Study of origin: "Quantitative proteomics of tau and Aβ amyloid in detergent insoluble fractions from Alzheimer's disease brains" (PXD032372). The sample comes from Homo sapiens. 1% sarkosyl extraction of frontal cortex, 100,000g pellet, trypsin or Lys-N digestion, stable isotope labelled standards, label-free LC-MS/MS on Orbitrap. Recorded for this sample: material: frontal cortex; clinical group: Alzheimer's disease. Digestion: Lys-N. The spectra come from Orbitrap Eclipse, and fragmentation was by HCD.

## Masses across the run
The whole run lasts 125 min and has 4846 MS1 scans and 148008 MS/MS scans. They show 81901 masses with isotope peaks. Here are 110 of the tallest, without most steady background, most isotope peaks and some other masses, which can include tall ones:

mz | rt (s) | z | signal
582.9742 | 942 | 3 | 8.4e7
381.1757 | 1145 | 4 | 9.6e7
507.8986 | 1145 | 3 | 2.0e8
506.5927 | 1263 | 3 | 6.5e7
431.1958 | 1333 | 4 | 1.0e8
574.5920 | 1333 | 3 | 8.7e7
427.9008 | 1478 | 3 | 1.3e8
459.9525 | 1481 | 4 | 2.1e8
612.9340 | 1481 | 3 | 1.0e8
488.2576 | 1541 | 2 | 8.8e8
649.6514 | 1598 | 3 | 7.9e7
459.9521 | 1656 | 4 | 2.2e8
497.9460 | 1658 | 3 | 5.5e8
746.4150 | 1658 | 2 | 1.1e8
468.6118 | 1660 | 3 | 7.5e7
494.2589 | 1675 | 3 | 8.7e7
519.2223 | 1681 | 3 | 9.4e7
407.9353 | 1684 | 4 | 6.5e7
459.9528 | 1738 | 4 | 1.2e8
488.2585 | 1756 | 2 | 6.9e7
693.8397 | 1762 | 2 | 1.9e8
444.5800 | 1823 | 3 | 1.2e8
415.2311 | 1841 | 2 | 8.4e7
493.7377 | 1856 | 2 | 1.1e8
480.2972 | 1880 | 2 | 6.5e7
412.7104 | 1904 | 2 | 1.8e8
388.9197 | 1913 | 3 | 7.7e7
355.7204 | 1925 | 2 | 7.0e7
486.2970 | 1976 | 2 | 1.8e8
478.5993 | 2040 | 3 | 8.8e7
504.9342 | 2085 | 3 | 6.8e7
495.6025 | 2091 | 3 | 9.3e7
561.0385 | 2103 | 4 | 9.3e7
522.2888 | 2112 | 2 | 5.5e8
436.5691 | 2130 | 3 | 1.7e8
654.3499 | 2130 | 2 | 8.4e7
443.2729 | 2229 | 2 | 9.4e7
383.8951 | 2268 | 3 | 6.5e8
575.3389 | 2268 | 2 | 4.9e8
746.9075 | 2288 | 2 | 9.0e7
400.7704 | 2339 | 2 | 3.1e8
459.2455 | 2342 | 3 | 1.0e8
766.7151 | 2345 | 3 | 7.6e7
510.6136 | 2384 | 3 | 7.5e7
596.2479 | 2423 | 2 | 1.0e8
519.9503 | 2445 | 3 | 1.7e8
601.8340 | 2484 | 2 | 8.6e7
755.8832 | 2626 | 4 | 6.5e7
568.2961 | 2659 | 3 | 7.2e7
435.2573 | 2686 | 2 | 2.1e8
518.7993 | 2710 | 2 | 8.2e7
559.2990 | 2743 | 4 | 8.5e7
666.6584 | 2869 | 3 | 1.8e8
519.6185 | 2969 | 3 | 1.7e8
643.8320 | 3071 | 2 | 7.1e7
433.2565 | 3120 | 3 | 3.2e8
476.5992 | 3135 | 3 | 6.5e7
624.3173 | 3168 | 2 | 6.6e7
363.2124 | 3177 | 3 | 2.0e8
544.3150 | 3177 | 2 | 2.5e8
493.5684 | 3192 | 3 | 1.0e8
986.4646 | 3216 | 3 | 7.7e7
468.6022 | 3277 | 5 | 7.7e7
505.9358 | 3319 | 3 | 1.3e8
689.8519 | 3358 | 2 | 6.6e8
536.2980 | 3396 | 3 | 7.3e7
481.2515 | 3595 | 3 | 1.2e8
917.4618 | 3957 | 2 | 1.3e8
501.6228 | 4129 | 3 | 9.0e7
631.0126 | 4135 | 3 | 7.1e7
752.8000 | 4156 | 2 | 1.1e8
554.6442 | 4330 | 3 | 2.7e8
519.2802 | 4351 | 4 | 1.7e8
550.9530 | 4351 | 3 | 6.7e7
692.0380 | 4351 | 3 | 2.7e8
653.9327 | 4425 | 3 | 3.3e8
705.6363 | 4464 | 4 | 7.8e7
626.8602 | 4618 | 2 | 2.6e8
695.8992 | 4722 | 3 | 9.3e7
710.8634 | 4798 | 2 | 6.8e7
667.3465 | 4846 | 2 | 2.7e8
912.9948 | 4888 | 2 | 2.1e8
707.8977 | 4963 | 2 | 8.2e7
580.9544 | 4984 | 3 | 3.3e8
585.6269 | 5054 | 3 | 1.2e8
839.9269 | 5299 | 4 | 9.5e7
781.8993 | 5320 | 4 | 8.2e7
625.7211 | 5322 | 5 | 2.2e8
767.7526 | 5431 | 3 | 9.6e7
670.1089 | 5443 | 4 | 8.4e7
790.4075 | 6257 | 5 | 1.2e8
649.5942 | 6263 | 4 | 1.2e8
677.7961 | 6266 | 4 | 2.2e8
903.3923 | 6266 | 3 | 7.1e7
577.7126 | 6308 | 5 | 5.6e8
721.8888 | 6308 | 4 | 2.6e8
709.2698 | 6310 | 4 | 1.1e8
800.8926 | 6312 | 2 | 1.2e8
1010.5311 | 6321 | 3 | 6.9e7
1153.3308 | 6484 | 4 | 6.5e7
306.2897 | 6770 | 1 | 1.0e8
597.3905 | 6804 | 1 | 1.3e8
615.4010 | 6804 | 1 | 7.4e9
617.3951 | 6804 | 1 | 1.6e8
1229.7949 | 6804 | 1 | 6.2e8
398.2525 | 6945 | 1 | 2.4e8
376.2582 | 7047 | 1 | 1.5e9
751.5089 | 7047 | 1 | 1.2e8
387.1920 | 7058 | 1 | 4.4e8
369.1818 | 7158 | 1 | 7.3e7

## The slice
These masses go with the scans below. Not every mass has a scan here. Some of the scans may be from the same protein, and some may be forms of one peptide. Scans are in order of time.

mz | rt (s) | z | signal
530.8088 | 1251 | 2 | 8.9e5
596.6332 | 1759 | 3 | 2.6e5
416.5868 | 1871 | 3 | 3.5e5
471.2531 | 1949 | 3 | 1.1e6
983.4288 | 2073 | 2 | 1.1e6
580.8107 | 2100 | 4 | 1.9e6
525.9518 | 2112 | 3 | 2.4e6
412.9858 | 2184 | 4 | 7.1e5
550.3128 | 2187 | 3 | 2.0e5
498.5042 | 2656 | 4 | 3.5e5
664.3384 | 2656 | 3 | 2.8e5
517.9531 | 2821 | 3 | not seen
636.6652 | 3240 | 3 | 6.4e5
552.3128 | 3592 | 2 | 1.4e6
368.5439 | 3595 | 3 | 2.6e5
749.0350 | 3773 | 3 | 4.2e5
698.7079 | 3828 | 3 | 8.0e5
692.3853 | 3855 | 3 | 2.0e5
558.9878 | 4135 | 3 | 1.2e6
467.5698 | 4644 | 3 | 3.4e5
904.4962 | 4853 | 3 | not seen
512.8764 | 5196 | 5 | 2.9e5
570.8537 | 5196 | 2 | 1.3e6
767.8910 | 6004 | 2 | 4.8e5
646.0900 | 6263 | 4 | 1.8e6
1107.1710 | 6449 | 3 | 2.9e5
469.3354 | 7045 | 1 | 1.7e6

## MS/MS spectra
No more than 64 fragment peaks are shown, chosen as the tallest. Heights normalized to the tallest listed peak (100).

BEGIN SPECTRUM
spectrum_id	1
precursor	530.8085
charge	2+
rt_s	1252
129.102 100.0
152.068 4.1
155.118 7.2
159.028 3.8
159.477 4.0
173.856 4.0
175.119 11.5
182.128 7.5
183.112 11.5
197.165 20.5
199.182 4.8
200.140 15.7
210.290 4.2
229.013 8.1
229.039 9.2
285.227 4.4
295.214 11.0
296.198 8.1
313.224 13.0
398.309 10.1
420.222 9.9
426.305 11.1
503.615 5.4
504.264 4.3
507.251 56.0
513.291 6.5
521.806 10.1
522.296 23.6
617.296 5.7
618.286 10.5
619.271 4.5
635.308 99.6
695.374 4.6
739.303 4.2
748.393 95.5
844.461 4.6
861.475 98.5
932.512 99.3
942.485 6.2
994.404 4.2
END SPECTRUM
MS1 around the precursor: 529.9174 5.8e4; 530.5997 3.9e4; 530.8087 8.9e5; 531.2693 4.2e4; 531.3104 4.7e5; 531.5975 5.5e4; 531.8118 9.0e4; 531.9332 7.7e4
Candidate sequences:
#1 KALLQSSASR	confident, 99%
Source protein: Proliferation-associated protein 2G4 (PA2G4, Q9UQ80)
Marked peaks: y(6) = 635.308, y(9) = 932.512, y(8) = 861.475, y(7) = 748.393, y(5) = 507.251, precursor-NH3^2 = 522.296, b(2) = 200.140, b(3) = 313.224, b(2)-NH3 = 183.112, y(1) = 175.119, b(4) = 426.305, b(3)-H2O = 295.214, y(6)-NH3 = 618.286, a(4) = 398.309, precursor-H2O^2 = 521.806, y(4) = 420.222, b(3)-NH3 = 296.198, b(2)-H2O = 182.128, y(6)-H2O = 617.296, y(8)-NH3 = 844.461, a(3) = 285.227

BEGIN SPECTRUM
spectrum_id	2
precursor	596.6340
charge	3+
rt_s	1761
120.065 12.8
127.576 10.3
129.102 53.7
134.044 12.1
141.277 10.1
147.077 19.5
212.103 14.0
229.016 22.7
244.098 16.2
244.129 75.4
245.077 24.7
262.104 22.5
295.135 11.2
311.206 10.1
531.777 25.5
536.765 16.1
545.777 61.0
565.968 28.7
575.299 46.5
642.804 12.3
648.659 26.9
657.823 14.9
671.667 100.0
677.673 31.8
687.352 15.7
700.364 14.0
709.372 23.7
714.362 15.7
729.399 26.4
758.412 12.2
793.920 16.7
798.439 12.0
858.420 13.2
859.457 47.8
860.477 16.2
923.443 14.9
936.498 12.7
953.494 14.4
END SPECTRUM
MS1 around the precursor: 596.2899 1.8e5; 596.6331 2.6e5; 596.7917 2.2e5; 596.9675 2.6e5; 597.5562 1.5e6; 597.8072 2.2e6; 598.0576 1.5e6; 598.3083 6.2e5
Candidate sequences:
#1 KDSQSPNTATQRIVQD	probable, 90%
Source protein: Transportin-2 (TNPO2, O14787)
Marked peaks: b(2) = 244.129, y(7) = 859.457, y(2)-NH3 = 245.077, y(2) = 262.104, b(13)^2 = 714.362, b(12)^2 = 657.823, y(6) = 758.412, y(1) = 134.044

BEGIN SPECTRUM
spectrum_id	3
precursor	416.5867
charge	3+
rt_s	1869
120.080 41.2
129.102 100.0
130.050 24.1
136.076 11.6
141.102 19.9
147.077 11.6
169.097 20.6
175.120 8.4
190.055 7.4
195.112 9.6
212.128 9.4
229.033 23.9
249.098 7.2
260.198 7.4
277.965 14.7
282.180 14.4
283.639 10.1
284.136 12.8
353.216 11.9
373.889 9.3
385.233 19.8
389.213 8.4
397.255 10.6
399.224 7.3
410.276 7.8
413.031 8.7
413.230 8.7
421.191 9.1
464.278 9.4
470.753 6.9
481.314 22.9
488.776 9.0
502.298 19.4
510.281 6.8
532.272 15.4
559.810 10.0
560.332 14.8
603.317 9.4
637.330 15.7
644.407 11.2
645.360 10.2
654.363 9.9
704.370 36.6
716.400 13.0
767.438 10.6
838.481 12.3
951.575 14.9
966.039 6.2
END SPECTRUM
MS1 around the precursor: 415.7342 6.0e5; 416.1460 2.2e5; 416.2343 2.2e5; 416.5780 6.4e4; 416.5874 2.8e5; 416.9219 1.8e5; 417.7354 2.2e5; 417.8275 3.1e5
Candidate sequences:
#1 KPAIALQEHKL	confident, 99%
Source protein: Ankyrin-3 (ANK3, Q12955)
Marked peaks: b(5) = 481.314, y(5)-NH3 = 637.330, y(8) = 951.575, y(10)^2 = 560.332, int PAI = 282.180, y(7) = 838.481, b(7)-NH3^2 = 353.216, y(3) = 397.255, y(6) = 767.438, y(5) = 654.363, b(5)-NH3 = 464.278, y(10)^3 = 373.889, b(4) = 410.276, y(2) = 260.198

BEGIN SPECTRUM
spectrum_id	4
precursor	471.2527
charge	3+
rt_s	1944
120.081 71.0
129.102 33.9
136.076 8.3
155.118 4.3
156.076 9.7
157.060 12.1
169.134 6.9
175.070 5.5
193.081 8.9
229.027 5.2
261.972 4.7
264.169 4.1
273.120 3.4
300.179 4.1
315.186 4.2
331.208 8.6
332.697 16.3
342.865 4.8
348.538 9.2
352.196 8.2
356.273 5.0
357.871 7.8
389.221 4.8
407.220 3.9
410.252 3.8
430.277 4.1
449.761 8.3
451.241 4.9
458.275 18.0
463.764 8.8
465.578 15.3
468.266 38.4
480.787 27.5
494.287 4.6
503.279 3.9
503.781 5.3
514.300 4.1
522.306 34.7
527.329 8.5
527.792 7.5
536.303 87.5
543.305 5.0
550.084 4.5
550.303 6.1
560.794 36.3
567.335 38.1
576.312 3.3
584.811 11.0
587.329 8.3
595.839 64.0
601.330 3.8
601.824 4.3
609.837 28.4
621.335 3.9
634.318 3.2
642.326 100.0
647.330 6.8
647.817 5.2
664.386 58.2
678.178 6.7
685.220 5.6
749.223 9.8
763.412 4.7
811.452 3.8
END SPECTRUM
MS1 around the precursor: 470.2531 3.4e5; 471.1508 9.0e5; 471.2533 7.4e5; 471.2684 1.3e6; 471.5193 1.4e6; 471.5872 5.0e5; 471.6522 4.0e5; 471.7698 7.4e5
Candidate sequences:
#1 KYNSRAAALFRD	confident, 99%
Source protein: ADP-ribosylation factor GTPase-activating protein 1 (ARFGAP1, Q8N6T3)
Marked peaks: y(11)^2 = 642.326, F immonium = 120.081, y(10)^2 = 560.794, precursor-NH3^3 = 465.578, Y immonium = 136.076, y(4) = 550.303, y(9)^2 = 503.781, y(7) = 763.412, a(2) = 264.169, y(5) = 621.335, y(2)-NH3 = 273.120

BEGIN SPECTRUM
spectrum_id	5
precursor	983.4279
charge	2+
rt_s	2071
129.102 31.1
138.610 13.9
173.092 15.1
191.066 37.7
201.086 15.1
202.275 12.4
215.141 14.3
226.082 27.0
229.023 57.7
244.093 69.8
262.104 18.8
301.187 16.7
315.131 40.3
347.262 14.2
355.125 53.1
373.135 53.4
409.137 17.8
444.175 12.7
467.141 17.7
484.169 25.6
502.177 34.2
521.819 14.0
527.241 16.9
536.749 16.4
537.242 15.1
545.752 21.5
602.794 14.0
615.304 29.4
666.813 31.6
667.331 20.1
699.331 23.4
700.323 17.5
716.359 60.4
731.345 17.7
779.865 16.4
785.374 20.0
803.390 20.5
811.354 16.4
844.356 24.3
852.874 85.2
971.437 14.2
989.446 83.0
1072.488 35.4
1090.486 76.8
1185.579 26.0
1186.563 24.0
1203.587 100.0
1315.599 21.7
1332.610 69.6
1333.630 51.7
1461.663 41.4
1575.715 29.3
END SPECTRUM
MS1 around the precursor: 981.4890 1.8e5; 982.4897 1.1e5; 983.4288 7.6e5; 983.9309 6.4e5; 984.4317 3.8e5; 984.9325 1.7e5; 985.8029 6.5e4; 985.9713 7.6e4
Candidate sequences:
#1 KTAENATSGETLEENEAGD	confident, 99%
Source protein: Proliferation-associated protein 2G4 (PA2G4, Q9UQ80)
Marked peaks: b(12) = 1203.587, b(16)^2 = 852.874, b(10) = 989.446, b(11) = 1090.486, y(3)-H2O = 244.093, b(13) = 1332.610, b(7) = 716.359, y(4)-H2O = 373.135, b(14) = 1461.663, int AEN = 315.131, y(2) = 191.066, b(11)-H2O = 1072.488, int EENE = 502.177, b(13)^2 = 666.813, b(6) = 615.304, b(15) = 1575.715, b(12)-H2O = 1185.579, b(16)-NH3^2 = 844.356, b(12)-NH3 = 1186.563, b(7)-NH3 = 699.331, b(13)-NH3 = 1315.599, b(11)^2 = 545.752, b(8) = 803.390, b(8)-H2O = 785.374, y(3) = 262.104, b(14)^2 = 731.345, b(5)-NH3 = 527.241, b(3) = 301.187, b(11)-H2O^2 = 536.749, b(11)-NH3^2 = 537.242, int TA = 173.092, int AE = 201.086, int TL = 215.141, b(10)-H2O = 971.437

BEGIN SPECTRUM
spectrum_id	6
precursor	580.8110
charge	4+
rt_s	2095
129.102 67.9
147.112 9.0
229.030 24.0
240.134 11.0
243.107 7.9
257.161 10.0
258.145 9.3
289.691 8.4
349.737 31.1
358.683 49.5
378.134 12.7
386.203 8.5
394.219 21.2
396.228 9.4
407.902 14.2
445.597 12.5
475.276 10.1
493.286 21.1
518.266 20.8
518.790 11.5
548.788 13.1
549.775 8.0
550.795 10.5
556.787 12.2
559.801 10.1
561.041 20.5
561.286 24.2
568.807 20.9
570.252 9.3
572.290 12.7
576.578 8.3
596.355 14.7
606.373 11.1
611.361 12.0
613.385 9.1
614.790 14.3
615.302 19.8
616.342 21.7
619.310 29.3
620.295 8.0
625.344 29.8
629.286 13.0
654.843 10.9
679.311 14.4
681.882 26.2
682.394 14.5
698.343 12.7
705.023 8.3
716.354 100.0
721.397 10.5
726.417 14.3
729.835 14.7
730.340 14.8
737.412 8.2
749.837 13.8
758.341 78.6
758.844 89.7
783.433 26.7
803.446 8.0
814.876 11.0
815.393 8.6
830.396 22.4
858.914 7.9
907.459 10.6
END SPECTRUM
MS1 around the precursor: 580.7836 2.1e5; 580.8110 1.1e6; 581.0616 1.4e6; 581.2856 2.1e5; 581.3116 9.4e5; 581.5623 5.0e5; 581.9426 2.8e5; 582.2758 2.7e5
Candidate sequences:
#1 KQHVIDGEKTIIQNPTDQQK	confident, 99%
Source protein: Proliferation-associated protein 2G4 (PA2G4, Q9UQ80)
Marked peaks: y(6) = 716.354, y(1)-H2O = 129.102, y(6)^2 = 358.683, b(11)^2 = 625.344, y(5) = 619.310, b(12)^2 = 681.882, y(7) = 830.396, b(11)-H2O^2 = 616.342, b(3) = 394.219, b(4) = 493.286, b(10)^2 = 568.807, y(4) = 518.266, y(19)^4 = 548.788, y(6)-H2O = 698.343, y(15)^3 = 572.290, b(5) = 606.373, b(2)-NH3 = 240.134, b(8) = 907.459, b(6) = 721.397, b(4)-H2O = 475.276, b(10)-H2O^2 = 559.801, b(2) = 257.161, y(2)-NH3 = 258.145, int PTDQQ = 570.252, y(1) = 147.112, y(3)-NH3 = 386.203, b(13)-NH3^2 = 737.412, int QN = 243.107

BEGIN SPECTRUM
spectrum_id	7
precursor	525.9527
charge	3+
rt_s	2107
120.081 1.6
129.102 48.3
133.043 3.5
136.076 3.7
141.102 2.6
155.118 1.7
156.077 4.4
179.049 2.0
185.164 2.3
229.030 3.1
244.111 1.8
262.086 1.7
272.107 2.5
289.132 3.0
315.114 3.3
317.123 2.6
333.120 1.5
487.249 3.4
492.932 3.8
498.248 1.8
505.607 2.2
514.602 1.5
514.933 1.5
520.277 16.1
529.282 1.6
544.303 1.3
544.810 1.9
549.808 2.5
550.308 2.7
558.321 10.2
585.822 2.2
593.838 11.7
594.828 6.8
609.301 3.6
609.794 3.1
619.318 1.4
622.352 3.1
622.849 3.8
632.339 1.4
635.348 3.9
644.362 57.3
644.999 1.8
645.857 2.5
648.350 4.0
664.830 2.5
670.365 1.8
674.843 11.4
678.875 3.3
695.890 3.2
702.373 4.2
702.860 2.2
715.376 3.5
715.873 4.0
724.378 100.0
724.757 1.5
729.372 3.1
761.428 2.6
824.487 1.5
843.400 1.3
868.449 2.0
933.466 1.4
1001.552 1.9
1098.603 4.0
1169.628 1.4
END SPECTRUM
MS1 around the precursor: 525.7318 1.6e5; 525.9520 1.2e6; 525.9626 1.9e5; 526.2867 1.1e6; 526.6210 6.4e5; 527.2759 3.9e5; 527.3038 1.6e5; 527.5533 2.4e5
Candidate sequences:
#1 KC[Carbamidomethyl]TAPTRITC[Carbamidomethyl]RLV	confident, 99%
Source protein: Ankyrin-3 (ANK3, Q12955)
Marked peaks: y(12)^2 = 724.378, y(11)^2 = 644.362, precursor-NH3^3 = 520.277, y(10)^2 = 593.838, y(9)^2 = 558.321, y(9)-NH3 = 1098.603, y(5) = 648.350, y(12)-H2O^2 isotope = 715.873, y(12)-H2O^2 = 715.376, C(cam) immonium = 133.043, int C[Carbamidomethyl]TA-H2O = 315.114, int PTRITC[Carbamidomethyl] = 729.372, b(2) = 289.132, y(9)-NH3^2 isotope = 550.308, y(6) = 761.428, b(2)-NH3 = 272.107, y(9)-NH3^2 = 549.808, b(11)-NH3^2 = 664.830, y(8)-NH3 = 1001.552, int C[Carbamidomethyl]T = 262.086, int C[Carbamidomethyl]TA = 333.120

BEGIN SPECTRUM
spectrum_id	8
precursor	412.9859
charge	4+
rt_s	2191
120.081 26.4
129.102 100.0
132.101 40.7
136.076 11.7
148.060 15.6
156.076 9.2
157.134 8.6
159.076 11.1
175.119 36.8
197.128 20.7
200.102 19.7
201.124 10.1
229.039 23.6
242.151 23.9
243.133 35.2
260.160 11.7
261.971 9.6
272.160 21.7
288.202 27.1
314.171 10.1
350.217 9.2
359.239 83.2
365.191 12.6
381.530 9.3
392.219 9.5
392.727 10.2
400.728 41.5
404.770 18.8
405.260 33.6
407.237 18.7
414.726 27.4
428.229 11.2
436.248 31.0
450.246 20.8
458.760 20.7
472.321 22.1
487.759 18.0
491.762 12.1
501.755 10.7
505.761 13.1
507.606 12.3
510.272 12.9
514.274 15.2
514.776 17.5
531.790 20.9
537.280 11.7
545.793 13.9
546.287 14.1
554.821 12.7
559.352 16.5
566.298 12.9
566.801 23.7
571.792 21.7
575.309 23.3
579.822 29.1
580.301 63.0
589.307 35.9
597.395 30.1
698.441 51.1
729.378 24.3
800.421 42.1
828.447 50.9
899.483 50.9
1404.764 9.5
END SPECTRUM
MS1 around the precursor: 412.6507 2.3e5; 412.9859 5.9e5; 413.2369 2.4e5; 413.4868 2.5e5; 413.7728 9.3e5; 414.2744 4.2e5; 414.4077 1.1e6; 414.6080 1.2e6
Candidate sequences:
#1 KTDRRQSFASLALR	confident, 99%
Source protein: Ankyrin-3 (ANK3, Q12955)
Marked peaks: y(3) = 359.239, b(10)-H2O^2 = 580.301, y(1) = 175.119, b(10)^2 = 589.307, y(2) = 288.202, F immonium = 120.081, y(4) = 472.321, int ASL = 272.160, y(5) = 559.352, b(9)^2 = 545.793, b(8)^2 = 510.272, y(13)^3 = 507.606, b(9)-NH3^2 = 537.280, b(7)-NH3^2 = 428.229, b(8)-NH3^2 = 501.755

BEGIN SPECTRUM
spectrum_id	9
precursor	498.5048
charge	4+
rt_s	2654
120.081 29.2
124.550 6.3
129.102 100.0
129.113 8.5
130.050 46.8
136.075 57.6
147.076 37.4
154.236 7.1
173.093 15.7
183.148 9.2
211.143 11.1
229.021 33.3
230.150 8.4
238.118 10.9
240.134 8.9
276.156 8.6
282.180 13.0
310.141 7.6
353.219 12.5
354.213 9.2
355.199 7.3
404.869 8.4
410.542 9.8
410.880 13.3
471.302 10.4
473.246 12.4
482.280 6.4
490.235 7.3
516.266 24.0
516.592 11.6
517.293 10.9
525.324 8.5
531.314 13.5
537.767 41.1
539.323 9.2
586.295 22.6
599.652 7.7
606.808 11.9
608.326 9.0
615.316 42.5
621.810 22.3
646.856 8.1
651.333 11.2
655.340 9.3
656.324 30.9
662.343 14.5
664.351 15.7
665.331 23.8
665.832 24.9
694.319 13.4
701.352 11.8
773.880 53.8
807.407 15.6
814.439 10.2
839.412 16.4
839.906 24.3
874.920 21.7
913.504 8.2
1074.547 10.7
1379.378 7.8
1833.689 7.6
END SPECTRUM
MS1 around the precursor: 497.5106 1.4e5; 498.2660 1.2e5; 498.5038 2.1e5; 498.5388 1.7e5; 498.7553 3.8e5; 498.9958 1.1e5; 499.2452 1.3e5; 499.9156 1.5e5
Candidate sequences:
#1 KIHGSGHVEEPASPLAAYQ	probable, 90%
Source protein: Ankyrin-3 (ANK3, Q12955)
Marked peaks: Y immonium = 136.075, y(1)-NH3 = 130.050, b(10)^2 = 537.767, y(1) = 147.076, b(13)-H2O^2 = 656.324, b(13)^2 isotope = 665.832, b(13)^2 = 665.331, b(11)^2 = 586.295, b(12)^2 = 621.810, y(6) = 662.343, int PLA = 282.180, int PLAA = 353.219, b(9)^2 = 473.246, b(10) = 1074.547, y(2) = 310.141

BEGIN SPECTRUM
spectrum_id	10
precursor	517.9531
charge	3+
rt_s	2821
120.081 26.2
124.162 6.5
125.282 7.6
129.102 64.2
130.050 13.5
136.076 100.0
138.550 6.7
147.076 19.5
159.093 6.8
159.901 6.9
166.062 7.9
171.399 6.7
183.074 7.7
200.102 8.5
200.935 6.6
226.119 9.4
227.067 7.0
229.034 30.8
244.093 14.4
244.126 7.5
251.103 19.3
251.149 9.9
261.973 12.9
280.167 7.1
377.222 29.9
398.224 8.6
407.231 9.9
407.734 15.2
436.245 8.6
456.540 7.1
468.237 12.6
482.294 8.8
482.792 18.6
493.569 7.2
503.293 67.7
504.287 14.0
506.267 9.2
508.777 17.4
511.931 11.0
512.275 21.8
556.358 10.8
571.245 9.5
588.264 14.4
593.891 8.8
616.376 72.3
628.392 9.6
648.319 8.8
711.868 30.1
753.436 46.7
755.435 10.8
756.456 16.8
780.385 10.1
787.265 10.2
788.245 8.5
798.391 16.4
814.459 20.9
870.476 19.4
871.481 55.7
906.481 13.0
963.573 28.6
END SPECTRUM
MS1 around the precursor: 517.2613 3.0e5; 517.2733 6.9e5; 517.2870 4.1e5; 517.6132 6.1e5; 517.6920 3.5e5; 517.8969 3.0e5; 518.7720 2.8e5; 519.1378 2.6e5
Candidate sequences:
#1 KDDQTPLHISARLG via the M+1 peak	probable, 90%
Source protein: Ankyrin-3 (ANK3, Q12955)
Marked peaks: y(6) = 616.376, y(5) = 503.293, y(7) = 753.436, y(13)^2 = 711.868, y(7)^2 = 377.222, y(9) = 963.573, y(9)^2 isotope = 482.792, b(7) = 798.391, b(5) = 588.264, b(8)^2 = 468.237, precursor-NH3^3 = 511.931, b(7)-H2O = 780.385, b(5)-NH3 = 571.245, b(2)-H2O = 226.119, y(9)^2 = 482.294, b(2) = 244.126

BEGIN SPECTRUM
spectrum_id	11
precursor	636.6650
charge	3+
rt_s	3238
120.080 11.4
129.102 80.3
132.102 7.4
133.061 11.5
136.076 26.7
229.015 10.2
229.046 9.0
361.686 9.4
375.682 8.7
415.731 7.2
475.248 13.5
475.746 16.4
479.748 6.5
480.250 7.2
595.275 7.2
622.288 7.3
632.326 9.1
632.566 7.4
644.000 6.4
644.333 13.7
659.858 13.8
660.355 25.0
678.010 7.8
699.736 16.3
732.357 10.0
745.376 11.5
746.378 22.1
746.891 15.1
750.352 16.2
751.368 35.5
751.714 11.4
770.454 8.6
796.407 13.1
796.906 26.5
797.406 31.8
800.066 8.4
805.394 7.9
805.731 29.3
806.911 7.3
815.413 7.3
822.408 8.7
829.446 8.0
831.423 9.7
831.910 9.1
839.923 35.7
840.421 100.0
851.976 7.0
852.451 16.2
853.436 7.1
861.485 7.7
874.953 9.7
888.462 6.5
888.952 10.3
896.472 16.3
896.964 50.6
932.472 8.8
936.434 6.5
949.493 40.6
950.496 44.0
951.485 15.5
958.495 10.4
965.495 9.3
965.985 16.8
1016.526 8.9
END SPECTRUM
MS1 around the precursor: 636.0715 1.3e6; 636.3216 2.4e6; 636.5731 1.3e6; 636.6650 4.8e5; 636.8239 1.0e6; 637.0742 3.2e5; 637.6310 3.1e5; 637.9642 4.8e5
Candidate sequences:
#1 KIRDTSQEPC[Carbamidomethyl]GRLSFL via the M+1 peak	probable, 90%
Source protein: Ankyrin-3 (ANK3, Q12955)
Marked peaks: y(8) isotope = 950.496, y(8) = 949.493, y(8)^2 isotope = 475.746, y(7) = 852.451, y(8)^2 = 475.248, F immonium = 120.080, b(8) = 958.495, y(8)-NH3 = 932.472, b(7) = 829.446, y(1) = 132.102, b(8)^2 isotope = 480.250, b(8)^2 = 479.748, b(15)^2 = 888.462

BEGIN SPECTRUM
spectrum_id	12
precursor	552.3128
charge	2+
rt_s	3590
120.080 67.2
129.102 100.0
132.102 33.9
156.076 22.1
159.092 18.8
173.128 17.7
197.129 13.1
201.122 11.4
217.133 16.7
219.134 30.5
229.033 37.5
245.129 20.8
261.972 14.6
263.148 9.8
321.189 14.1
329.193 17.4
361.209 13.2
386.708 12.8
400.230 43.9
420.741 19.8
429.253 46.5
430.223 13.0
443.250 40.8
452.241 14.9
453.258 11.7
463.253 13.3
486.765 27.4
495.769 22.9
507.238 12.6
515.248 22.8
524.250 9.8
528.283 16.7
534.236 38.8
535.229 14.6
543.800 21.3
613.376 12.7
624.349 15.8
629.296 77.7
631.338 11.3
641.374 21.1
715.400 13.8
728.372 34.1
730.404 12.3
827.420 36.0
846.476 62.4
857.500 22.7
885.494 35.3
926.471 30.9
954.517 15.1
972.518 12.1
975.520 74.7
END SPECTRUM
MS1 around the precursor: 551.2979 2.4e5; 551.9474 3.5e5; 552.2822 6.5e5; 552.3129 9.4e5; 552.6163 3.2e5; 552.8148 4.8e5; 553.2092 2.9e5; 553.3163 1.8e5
Candidate sequences:
#1 KENRLPFSI	confident, 99%
Source protein: Ankyrin-3 (ANK3, Q12955)
Marked peaks: y(8) = 975.520, F immonium = 120.080, y(7) = 846.476, b(7)^2 = 443.250, b(7) = 885.494, y(1) = 132.102, y(2) = 219.134, b(8)^2 = 486.765, a(7) = 857.500, precursor-NH3^2 = 543.800, b(5) = 641.374, b(4) = 528.283, b(5)-NH3 = 624.349, b(8)-H2O = 954.517, b(5)^2 = 321.189, y(6)-NH3 = 715.400, y(4) = 463.253, b(6)-NH3^2 = 361.209, a(5) = 613.376, b(8) = 972.518, y(2)-H2O = 201.122
Another precursor seems to contribute: KHWPFMVVNDAGRP, 3+, precursor 551.95. Ions: y(3) = 329.193, y(4) = 400.230, b(3) = 452.241, y(6) = 629.296, b(7) = 926.471

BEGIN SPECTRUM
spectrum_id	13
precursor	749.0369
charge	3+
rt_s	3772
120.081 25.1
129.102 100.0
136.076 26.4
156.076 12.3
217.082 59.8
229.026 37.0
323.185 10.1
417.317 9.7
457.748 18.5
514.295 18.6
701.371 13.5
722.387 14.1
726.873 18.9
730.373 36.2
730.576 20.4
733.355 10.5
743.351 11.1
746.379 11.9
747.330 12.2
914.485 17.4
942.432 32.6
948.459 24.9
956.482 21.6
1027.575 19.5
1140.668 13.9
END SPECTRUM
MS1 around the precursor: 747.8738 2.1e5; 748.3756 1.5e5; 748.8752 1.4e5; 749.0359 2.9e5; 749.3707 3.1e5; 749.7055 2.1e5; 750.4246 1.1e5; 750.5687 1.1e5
Candidate sequences:
#1 KDDTKAAALLLQNDNNADVES	probable, 90%
Source protein: Ankyrin-3 (ANK3, Q12955)
Marked peaks: y(2)-H2O = 217.082, b(7) = 730.373, b(18)^2 = 956.482, b(10) = 1027.575, b(10)^2 = 514.295, b(9)^2 = 457.748, b(9) = 914.485, b(11) = 1140.668, precursor-NH3^3 = 743.351

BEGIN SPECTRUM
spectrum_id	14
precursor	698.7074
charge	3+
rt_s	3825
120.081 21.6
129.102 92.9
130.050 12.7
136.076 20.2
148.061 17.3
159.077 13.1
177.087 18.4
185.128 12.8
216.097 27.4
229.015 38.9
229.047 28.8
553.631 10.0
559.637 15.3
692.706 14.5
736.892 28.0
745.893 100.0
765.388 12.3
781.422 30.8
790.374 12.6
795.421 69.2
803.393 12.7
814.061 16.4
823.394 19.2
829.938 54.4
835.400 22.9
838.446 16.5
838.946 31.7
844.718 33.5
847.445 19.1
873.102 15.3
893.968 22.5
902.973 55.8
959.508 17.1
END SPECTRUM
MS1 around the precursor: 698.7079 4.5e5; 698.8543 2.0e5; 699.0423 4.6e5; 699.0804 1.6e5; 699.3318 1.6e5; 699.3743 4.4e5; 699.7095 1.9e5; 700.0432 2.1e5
Candidate sequences:
#1 KVKEGKIFDDVSSGVSQLAS	probable, 90%
Source protein: ADP-ribosylation factor GTPase-activating protein 1 (ARFGAP1, Q8N6T3)
Marked peaks: b(14)^2 = 745.893, b(15)^2 = 795.421, b(17)^2 = 902.973, b(16)-H2O^2 = 829.938, b(16)^2 = 838.946, b(14)-H2O^2 = 736.892, int SQ = 216.097, y(9) = 835.400, b(17)-H2O^2 = 893.968, F immonium = 120.081, y(2) = 177.087, b(18)^2 = 959.508, precursor-H2O^3 = 692.706, y(2)-H2O = 159.077, int LA = 185.128

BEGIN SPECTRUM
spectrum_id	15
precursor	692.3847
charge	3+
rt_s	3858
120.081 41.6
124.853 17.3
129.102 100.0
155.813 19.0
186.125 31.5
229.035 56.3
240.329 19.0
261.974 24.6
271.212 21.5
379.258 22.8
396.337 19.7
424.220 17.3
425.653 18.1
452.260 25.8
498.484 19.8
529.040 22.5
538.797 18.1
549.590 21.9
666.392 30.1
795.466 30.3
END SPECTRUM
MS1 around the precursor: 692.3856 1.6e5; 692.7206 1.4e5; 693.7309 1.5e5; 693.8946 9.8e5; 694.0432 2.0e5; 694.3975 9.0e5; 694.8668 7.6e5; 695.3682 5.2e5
Candidate sequences:
#1 KGLPQTAVC[Carbamidomethyl]NLNITLPAHK	possible, 60%
Source protein: Ankyrin-3 (ANK3, Q12955), if the peptide is right
Marked peaks: y(1)-H2O = 129.102, b(2) = 186.125, b(8) = 795.466, y(6) = 666.392, y(4) = 452.260, a(3) = 271.212

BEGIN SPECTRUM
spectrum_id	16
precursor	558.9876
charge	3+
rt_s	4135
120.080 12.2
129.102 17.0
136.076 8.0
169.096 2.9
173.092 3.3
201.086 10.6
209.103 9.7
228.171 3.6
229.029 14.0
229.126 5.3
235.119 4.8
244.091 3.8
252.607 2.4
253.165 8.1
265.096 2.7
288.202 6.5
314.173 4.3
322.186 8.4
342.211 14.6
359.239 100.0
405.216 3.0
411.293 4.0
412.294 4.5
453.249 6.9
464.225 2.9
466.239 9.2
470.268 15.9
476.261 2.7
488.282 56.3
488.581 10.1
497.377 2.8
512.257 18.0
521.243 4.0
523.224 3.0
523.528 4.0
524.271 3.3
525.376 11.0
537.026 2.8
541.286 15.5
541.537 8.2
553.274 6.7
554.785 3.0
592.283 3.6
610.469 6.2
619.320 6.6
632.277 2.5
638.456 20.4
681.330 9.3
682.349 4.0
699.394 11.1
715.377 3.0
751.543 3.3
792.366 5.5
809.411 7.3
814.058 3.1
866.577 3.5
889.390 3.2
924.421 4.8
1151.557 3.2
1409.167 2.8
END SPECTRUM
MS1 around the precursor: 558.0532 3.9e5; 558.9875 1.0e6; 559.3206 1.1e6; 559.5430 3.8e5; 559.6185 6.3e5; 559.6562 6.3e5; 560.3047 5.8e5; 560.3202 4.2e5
Candidate sequences:
#1 KVALLLLDQGASPHAAA	confident, 99%
Source protein: Ankyrin-3 (ANK3, Q12955)
Marked peaks: b(6) = 638.456, b(5) = 525.376, y(8) = 681.330, y(5) = 466.239, y(6) = 553.274, a(6) = 610.469, y(9)-NH3 = 792.366, y(10) = 924.421, b(4) = 412.294, b(2) = 228.171, b(8) = 866.577, b(7) = 751.543

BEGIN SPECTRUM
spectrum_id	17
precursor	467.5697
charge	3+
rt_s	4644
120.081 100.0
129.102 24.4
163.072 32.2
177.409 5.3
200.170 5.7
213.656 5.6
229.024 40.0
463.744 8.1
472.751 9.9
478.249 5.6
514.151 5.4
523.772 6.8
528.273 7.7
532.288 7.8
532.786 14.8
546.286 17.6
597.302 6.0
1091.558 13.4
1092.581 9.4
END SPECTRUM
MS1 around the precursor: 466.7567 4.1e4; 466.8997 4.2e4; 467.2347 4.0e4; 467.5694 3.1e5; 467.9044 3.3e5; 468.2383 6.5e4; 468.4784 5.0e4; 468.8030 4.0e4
Candidate sequences:
#1 KGWRDVTTFFSG	probable, 90%
Source protein: ADP-ribosylation factor GTPase-activating protein 1 (ARFGAP1, Q8N6T3)
Marked peaks: F immonium = 120.081, y(2) = 163.072, b(9)^2 = 546.286, b(9) = 1091.558, b(8)^2 = 472.751, b(8)-H2O^2 = 463.744

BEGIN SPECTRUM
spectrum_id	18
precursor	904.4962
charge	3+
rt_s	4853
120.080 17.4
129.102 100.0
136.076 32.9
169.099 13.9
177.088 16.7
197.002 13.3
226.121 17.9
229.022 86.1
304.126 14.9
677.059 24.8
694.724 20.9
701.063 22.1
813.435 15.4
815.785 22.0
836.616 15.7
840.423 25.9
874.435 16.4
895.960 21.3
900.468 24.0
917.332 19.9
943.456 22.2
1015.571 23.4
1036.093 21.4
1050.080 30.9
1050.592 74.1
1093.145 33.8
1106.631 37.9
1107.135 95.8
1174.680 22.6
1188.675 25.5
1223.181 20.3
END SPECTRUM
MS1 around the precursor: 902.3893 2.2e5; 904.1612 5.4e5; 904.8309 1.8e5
Candidate sequences: not identified

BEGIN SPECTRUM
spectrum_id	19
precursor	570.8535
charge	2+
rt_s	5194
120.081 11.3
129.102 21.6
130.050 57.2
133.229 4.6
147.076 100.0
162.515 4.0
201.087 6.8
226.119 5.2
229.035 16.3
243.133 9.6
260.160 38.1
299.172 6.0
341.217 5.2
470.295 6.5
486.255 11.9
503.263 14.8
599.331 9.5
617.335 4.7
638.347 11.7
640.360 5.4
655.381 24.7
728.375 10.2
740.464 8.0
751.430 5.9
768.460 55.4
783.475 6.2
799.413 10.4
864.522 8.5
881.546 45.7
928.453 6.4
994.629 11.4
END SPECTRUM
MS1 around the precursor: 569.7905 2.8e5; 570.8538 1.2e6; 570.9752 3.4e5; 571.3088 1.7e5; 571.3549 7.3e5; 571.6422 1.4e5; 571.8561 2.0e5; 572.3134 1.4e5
Candidate sequences:
#1 KLEVANLLLQ	confident, 99%
Source protein: Ankyrin-3 (ANK3, Q12955)
Marked peaks: y(1) = 147.076, y(1)-NH3 = 130.050, b(7) = 768.460, b(8) = 881.546, y(2) = 260.160, b(6) = 655.381, b(6)-NH3 = 638.347, b(9) = 994.629, y(2)-NH3 = 243.133, b(8)-NH3 = 864.522, a(7) = 740.464, b(4) = 470.295, int ANL = 299.172, b(7)-NH3 = 751.430, int NLL = 341.217

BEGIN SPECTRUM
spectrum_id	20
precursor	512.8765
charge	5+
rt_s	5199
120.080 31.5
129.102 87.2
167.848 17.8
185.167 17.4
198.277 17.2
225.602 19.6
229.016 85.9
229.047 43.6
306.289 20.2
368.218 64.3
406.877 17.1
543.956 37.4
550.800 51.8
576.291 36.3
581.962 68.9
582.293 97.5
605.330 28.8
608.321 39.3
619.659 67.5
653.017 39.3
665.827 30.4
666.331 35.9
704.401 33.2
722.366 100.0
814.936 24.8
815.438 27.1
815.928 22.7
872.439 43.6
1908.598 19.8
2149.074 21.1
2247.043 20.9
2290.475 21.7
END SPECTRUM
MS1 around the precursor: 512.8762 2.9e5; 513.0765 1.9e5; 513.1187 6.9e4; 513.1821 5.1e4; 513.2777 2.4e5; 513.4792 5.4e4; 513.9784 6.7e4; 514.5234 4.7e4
Candidate sequences:
#1 KSFLEVLDGKIDDLHDFRRGLS	probable, 90%
Source protein: Homer protein homolog 2 (HOMER2, Q9NSB8)
Marked peaks: y(12)^2 = 722.366, y(15)^3 isotope = 582.293, y(15)^3 = 581.962, y(16)^3 = 619.659, y(6)^2 = 368.218, y(9)^2 = 550.800, y(15)^2 = 872.439, y(10)^2 = 608.321, y(11)^2 isotope = 666.331, b(6) = 704.401, F immonium = 120.080, y(11)^2 = 665.827, b(5) = 605.330, y(14)^2 isotope = 815.438, y(14)^2 = 814.936

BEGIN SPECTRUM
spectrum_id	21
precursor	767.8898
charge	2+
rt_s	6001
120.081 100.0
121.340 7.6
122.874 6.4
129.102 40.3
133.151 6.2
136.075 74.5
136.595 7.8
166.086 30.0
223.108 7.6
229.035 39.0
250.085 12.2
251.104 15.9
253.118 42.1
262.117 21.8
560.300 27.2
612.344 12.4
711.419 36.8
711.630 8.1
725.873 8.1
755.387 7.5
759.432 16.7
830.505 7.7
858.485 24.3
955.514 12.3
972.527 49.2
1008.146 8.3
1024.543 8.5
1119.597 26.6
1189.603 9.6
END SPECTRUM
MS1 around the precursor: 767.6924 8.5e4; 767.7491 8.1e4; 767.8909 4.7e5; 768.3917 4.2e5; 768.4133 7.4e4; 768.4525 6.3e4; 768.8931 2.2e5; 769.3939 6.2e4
Candidate sequences:
#1 KGGQQLVFNFYSF	confident, 99%
Source protein: Ankyrin-3 (ANK3, Q12955)
Marked peaks: F immonium = 120.081, Y immonium = 136.075, b(9) = 972.527, y(2) = 253.118, b(7) = 711.419, y(1) = 166.086, b(10)^2 = 560.300, b(10) = 1119.597, b(8) = 858.485, int FN = 262.117, int YS = 251.104, b(6) = 612.344, int YS-CO = 223.108

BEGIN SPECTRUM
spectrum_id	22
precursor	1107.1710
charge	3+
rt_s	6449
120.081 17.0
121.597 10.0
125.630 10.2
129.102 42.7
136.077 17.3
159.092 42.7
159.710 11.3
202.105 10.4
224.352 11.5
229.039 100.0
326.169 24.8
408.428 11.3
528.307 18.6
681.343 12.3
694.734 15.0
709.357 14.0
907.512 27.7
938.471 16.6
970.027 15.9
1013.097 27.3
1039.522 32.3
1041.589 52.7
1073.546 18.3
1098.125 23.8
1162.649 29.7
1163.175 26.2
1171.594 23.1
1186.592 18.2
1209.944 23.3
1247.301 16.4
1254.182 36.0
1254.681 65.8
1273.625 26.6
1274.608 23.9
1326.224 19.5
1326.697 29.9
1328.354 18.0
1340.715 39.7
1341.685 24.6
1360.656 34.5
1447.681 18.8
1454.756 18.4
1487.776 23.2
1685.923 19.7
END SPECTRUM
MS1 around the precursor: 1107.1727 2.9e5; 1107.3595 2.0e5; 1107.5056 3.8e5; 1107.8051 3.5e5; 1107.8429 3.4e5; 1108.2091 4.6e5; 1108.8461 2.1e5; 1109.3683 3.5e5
Candidate sequences:
#1 KEDDFLNNAMSSLYSGWSSFTTGASRFASAA via the M+1 peak	possible, 55%
Source protein: ADP-ribosylation factor GTPase-activating protein 1 (ARFGAP1, Q8N6T3), if the peptide is right
Marked peaks: W immonium = 159.092, y(14) = 1360.656, y(11) = 1039.522, y(13) = 1273.625, y(12) = 1186.592, Y immonium = 136.077, F immonium = 120.081, y(10) = 938.471

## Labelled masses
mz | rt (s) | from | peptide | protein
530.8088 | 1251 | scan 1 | KALLQSSASR | PA2G4
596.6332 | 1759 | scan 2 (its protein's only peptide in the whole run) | KDSQSPNTATQRIVQD | TNPO2 (rests on one peptide)
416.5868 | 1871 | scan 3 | KPAIALQEHKL | ANK3
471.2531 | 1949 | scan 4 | KYNSRAAALFRD | ARFGAP1
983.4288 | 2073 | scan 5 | KTAENATSGETLEENEAGD | PA2G4
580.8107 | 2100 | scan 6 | KQHVIDGEKTIIQNPTDQQK | PA2G4
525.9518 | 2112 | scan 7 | KC[Carbamidomethyl]TAPTRITC[Carbamidomethyl]RLV | ANK3
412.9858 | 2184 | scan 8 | KTDRRQSFASLALR | ANK3
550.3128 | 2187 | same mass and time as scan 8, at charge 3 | KTDRRQSFASLALR | ANK3
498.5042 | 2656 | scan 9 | KIHGSGHVEEPASPLAAYQ | ANK3
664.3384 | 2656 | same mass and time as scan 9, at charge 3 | KIHGSGHVEEPASPLAAYQ | ANK3
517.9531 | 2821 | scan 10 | KDDQTPLHISARLG via the M+1 peak | ANK3
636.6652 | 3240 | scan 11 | KIRDTSQEPC[Carbamidomethyl]GRLSFL via the M+1 peak | ANK3
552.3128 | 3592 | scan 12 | KENRLPFSI | ANK3
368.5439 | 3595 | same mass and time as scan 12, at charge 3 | KENRLPFSI | ANK3
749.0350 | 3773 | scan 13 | KDDTKAAALLLQNDNNADVES | ANK3
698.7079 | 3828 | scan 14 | KVKEGKIFDDVSSGVSQLAS | ARFGAP1
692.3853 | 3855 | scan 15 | KGLPQTAVC[Carbamidomethyl]NLNITLPAHK (uncertain) | ANK3, if the peptide is right
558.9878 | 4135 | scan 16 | KVALLLLDQGASPHAAA | ANK3
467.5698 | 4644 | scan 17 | KGWRDVTTFFSG | ARFGAP1
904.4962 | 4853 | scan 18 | unknown | -
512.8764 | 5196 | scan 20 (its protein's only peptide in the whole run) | KSFLEVLDGKIDDLHDFRRGLS | HOMER2 (rests on one peptide)
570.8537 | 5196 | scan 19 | KLEVANLLLQ | ANK3
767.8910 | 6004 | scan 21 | KGGQQLVFNFYSF | ANK3
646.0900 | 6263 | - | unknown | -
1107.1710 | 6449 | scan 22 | KEDDFLNNAMSSLYSGWSSFTTGASRFASAA via the M+1 peak (uncertain) | ARFGAP1, if the peptide is right
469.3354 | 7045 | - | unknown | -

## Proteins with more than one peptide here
- Scans 1, 5 and 6: 3 peptides of Proliferation-associated protein 2G4 (PA2G4, Q9UQ80). These scans cover residues 191-210, 355-364 and 376-394 of its 394 residues.
- Scans 3, 7, 8, 9, 10, 11, 12, 13, 16, 19 and 21: 11 peptides of Ankyrin-3 (ANK3, Q12955). These scans cover residues 212-232, 497-510, 577-586, 612-628, 1013-1025, 1378-1415, 1453-1466, 2069-2079 and 4286-4304 of its 4377 residues. Scan 15 may belong here too.
- Scans 4, 14 and 17: 3 peptides of ADP-ribosylation factor GTPase-activating protein 1 (ARFGAP1, Q8N6T3). These scans cover residues 102-113, 258-277 and 285-296 of its 406 residues. Scan 22 may belong here too.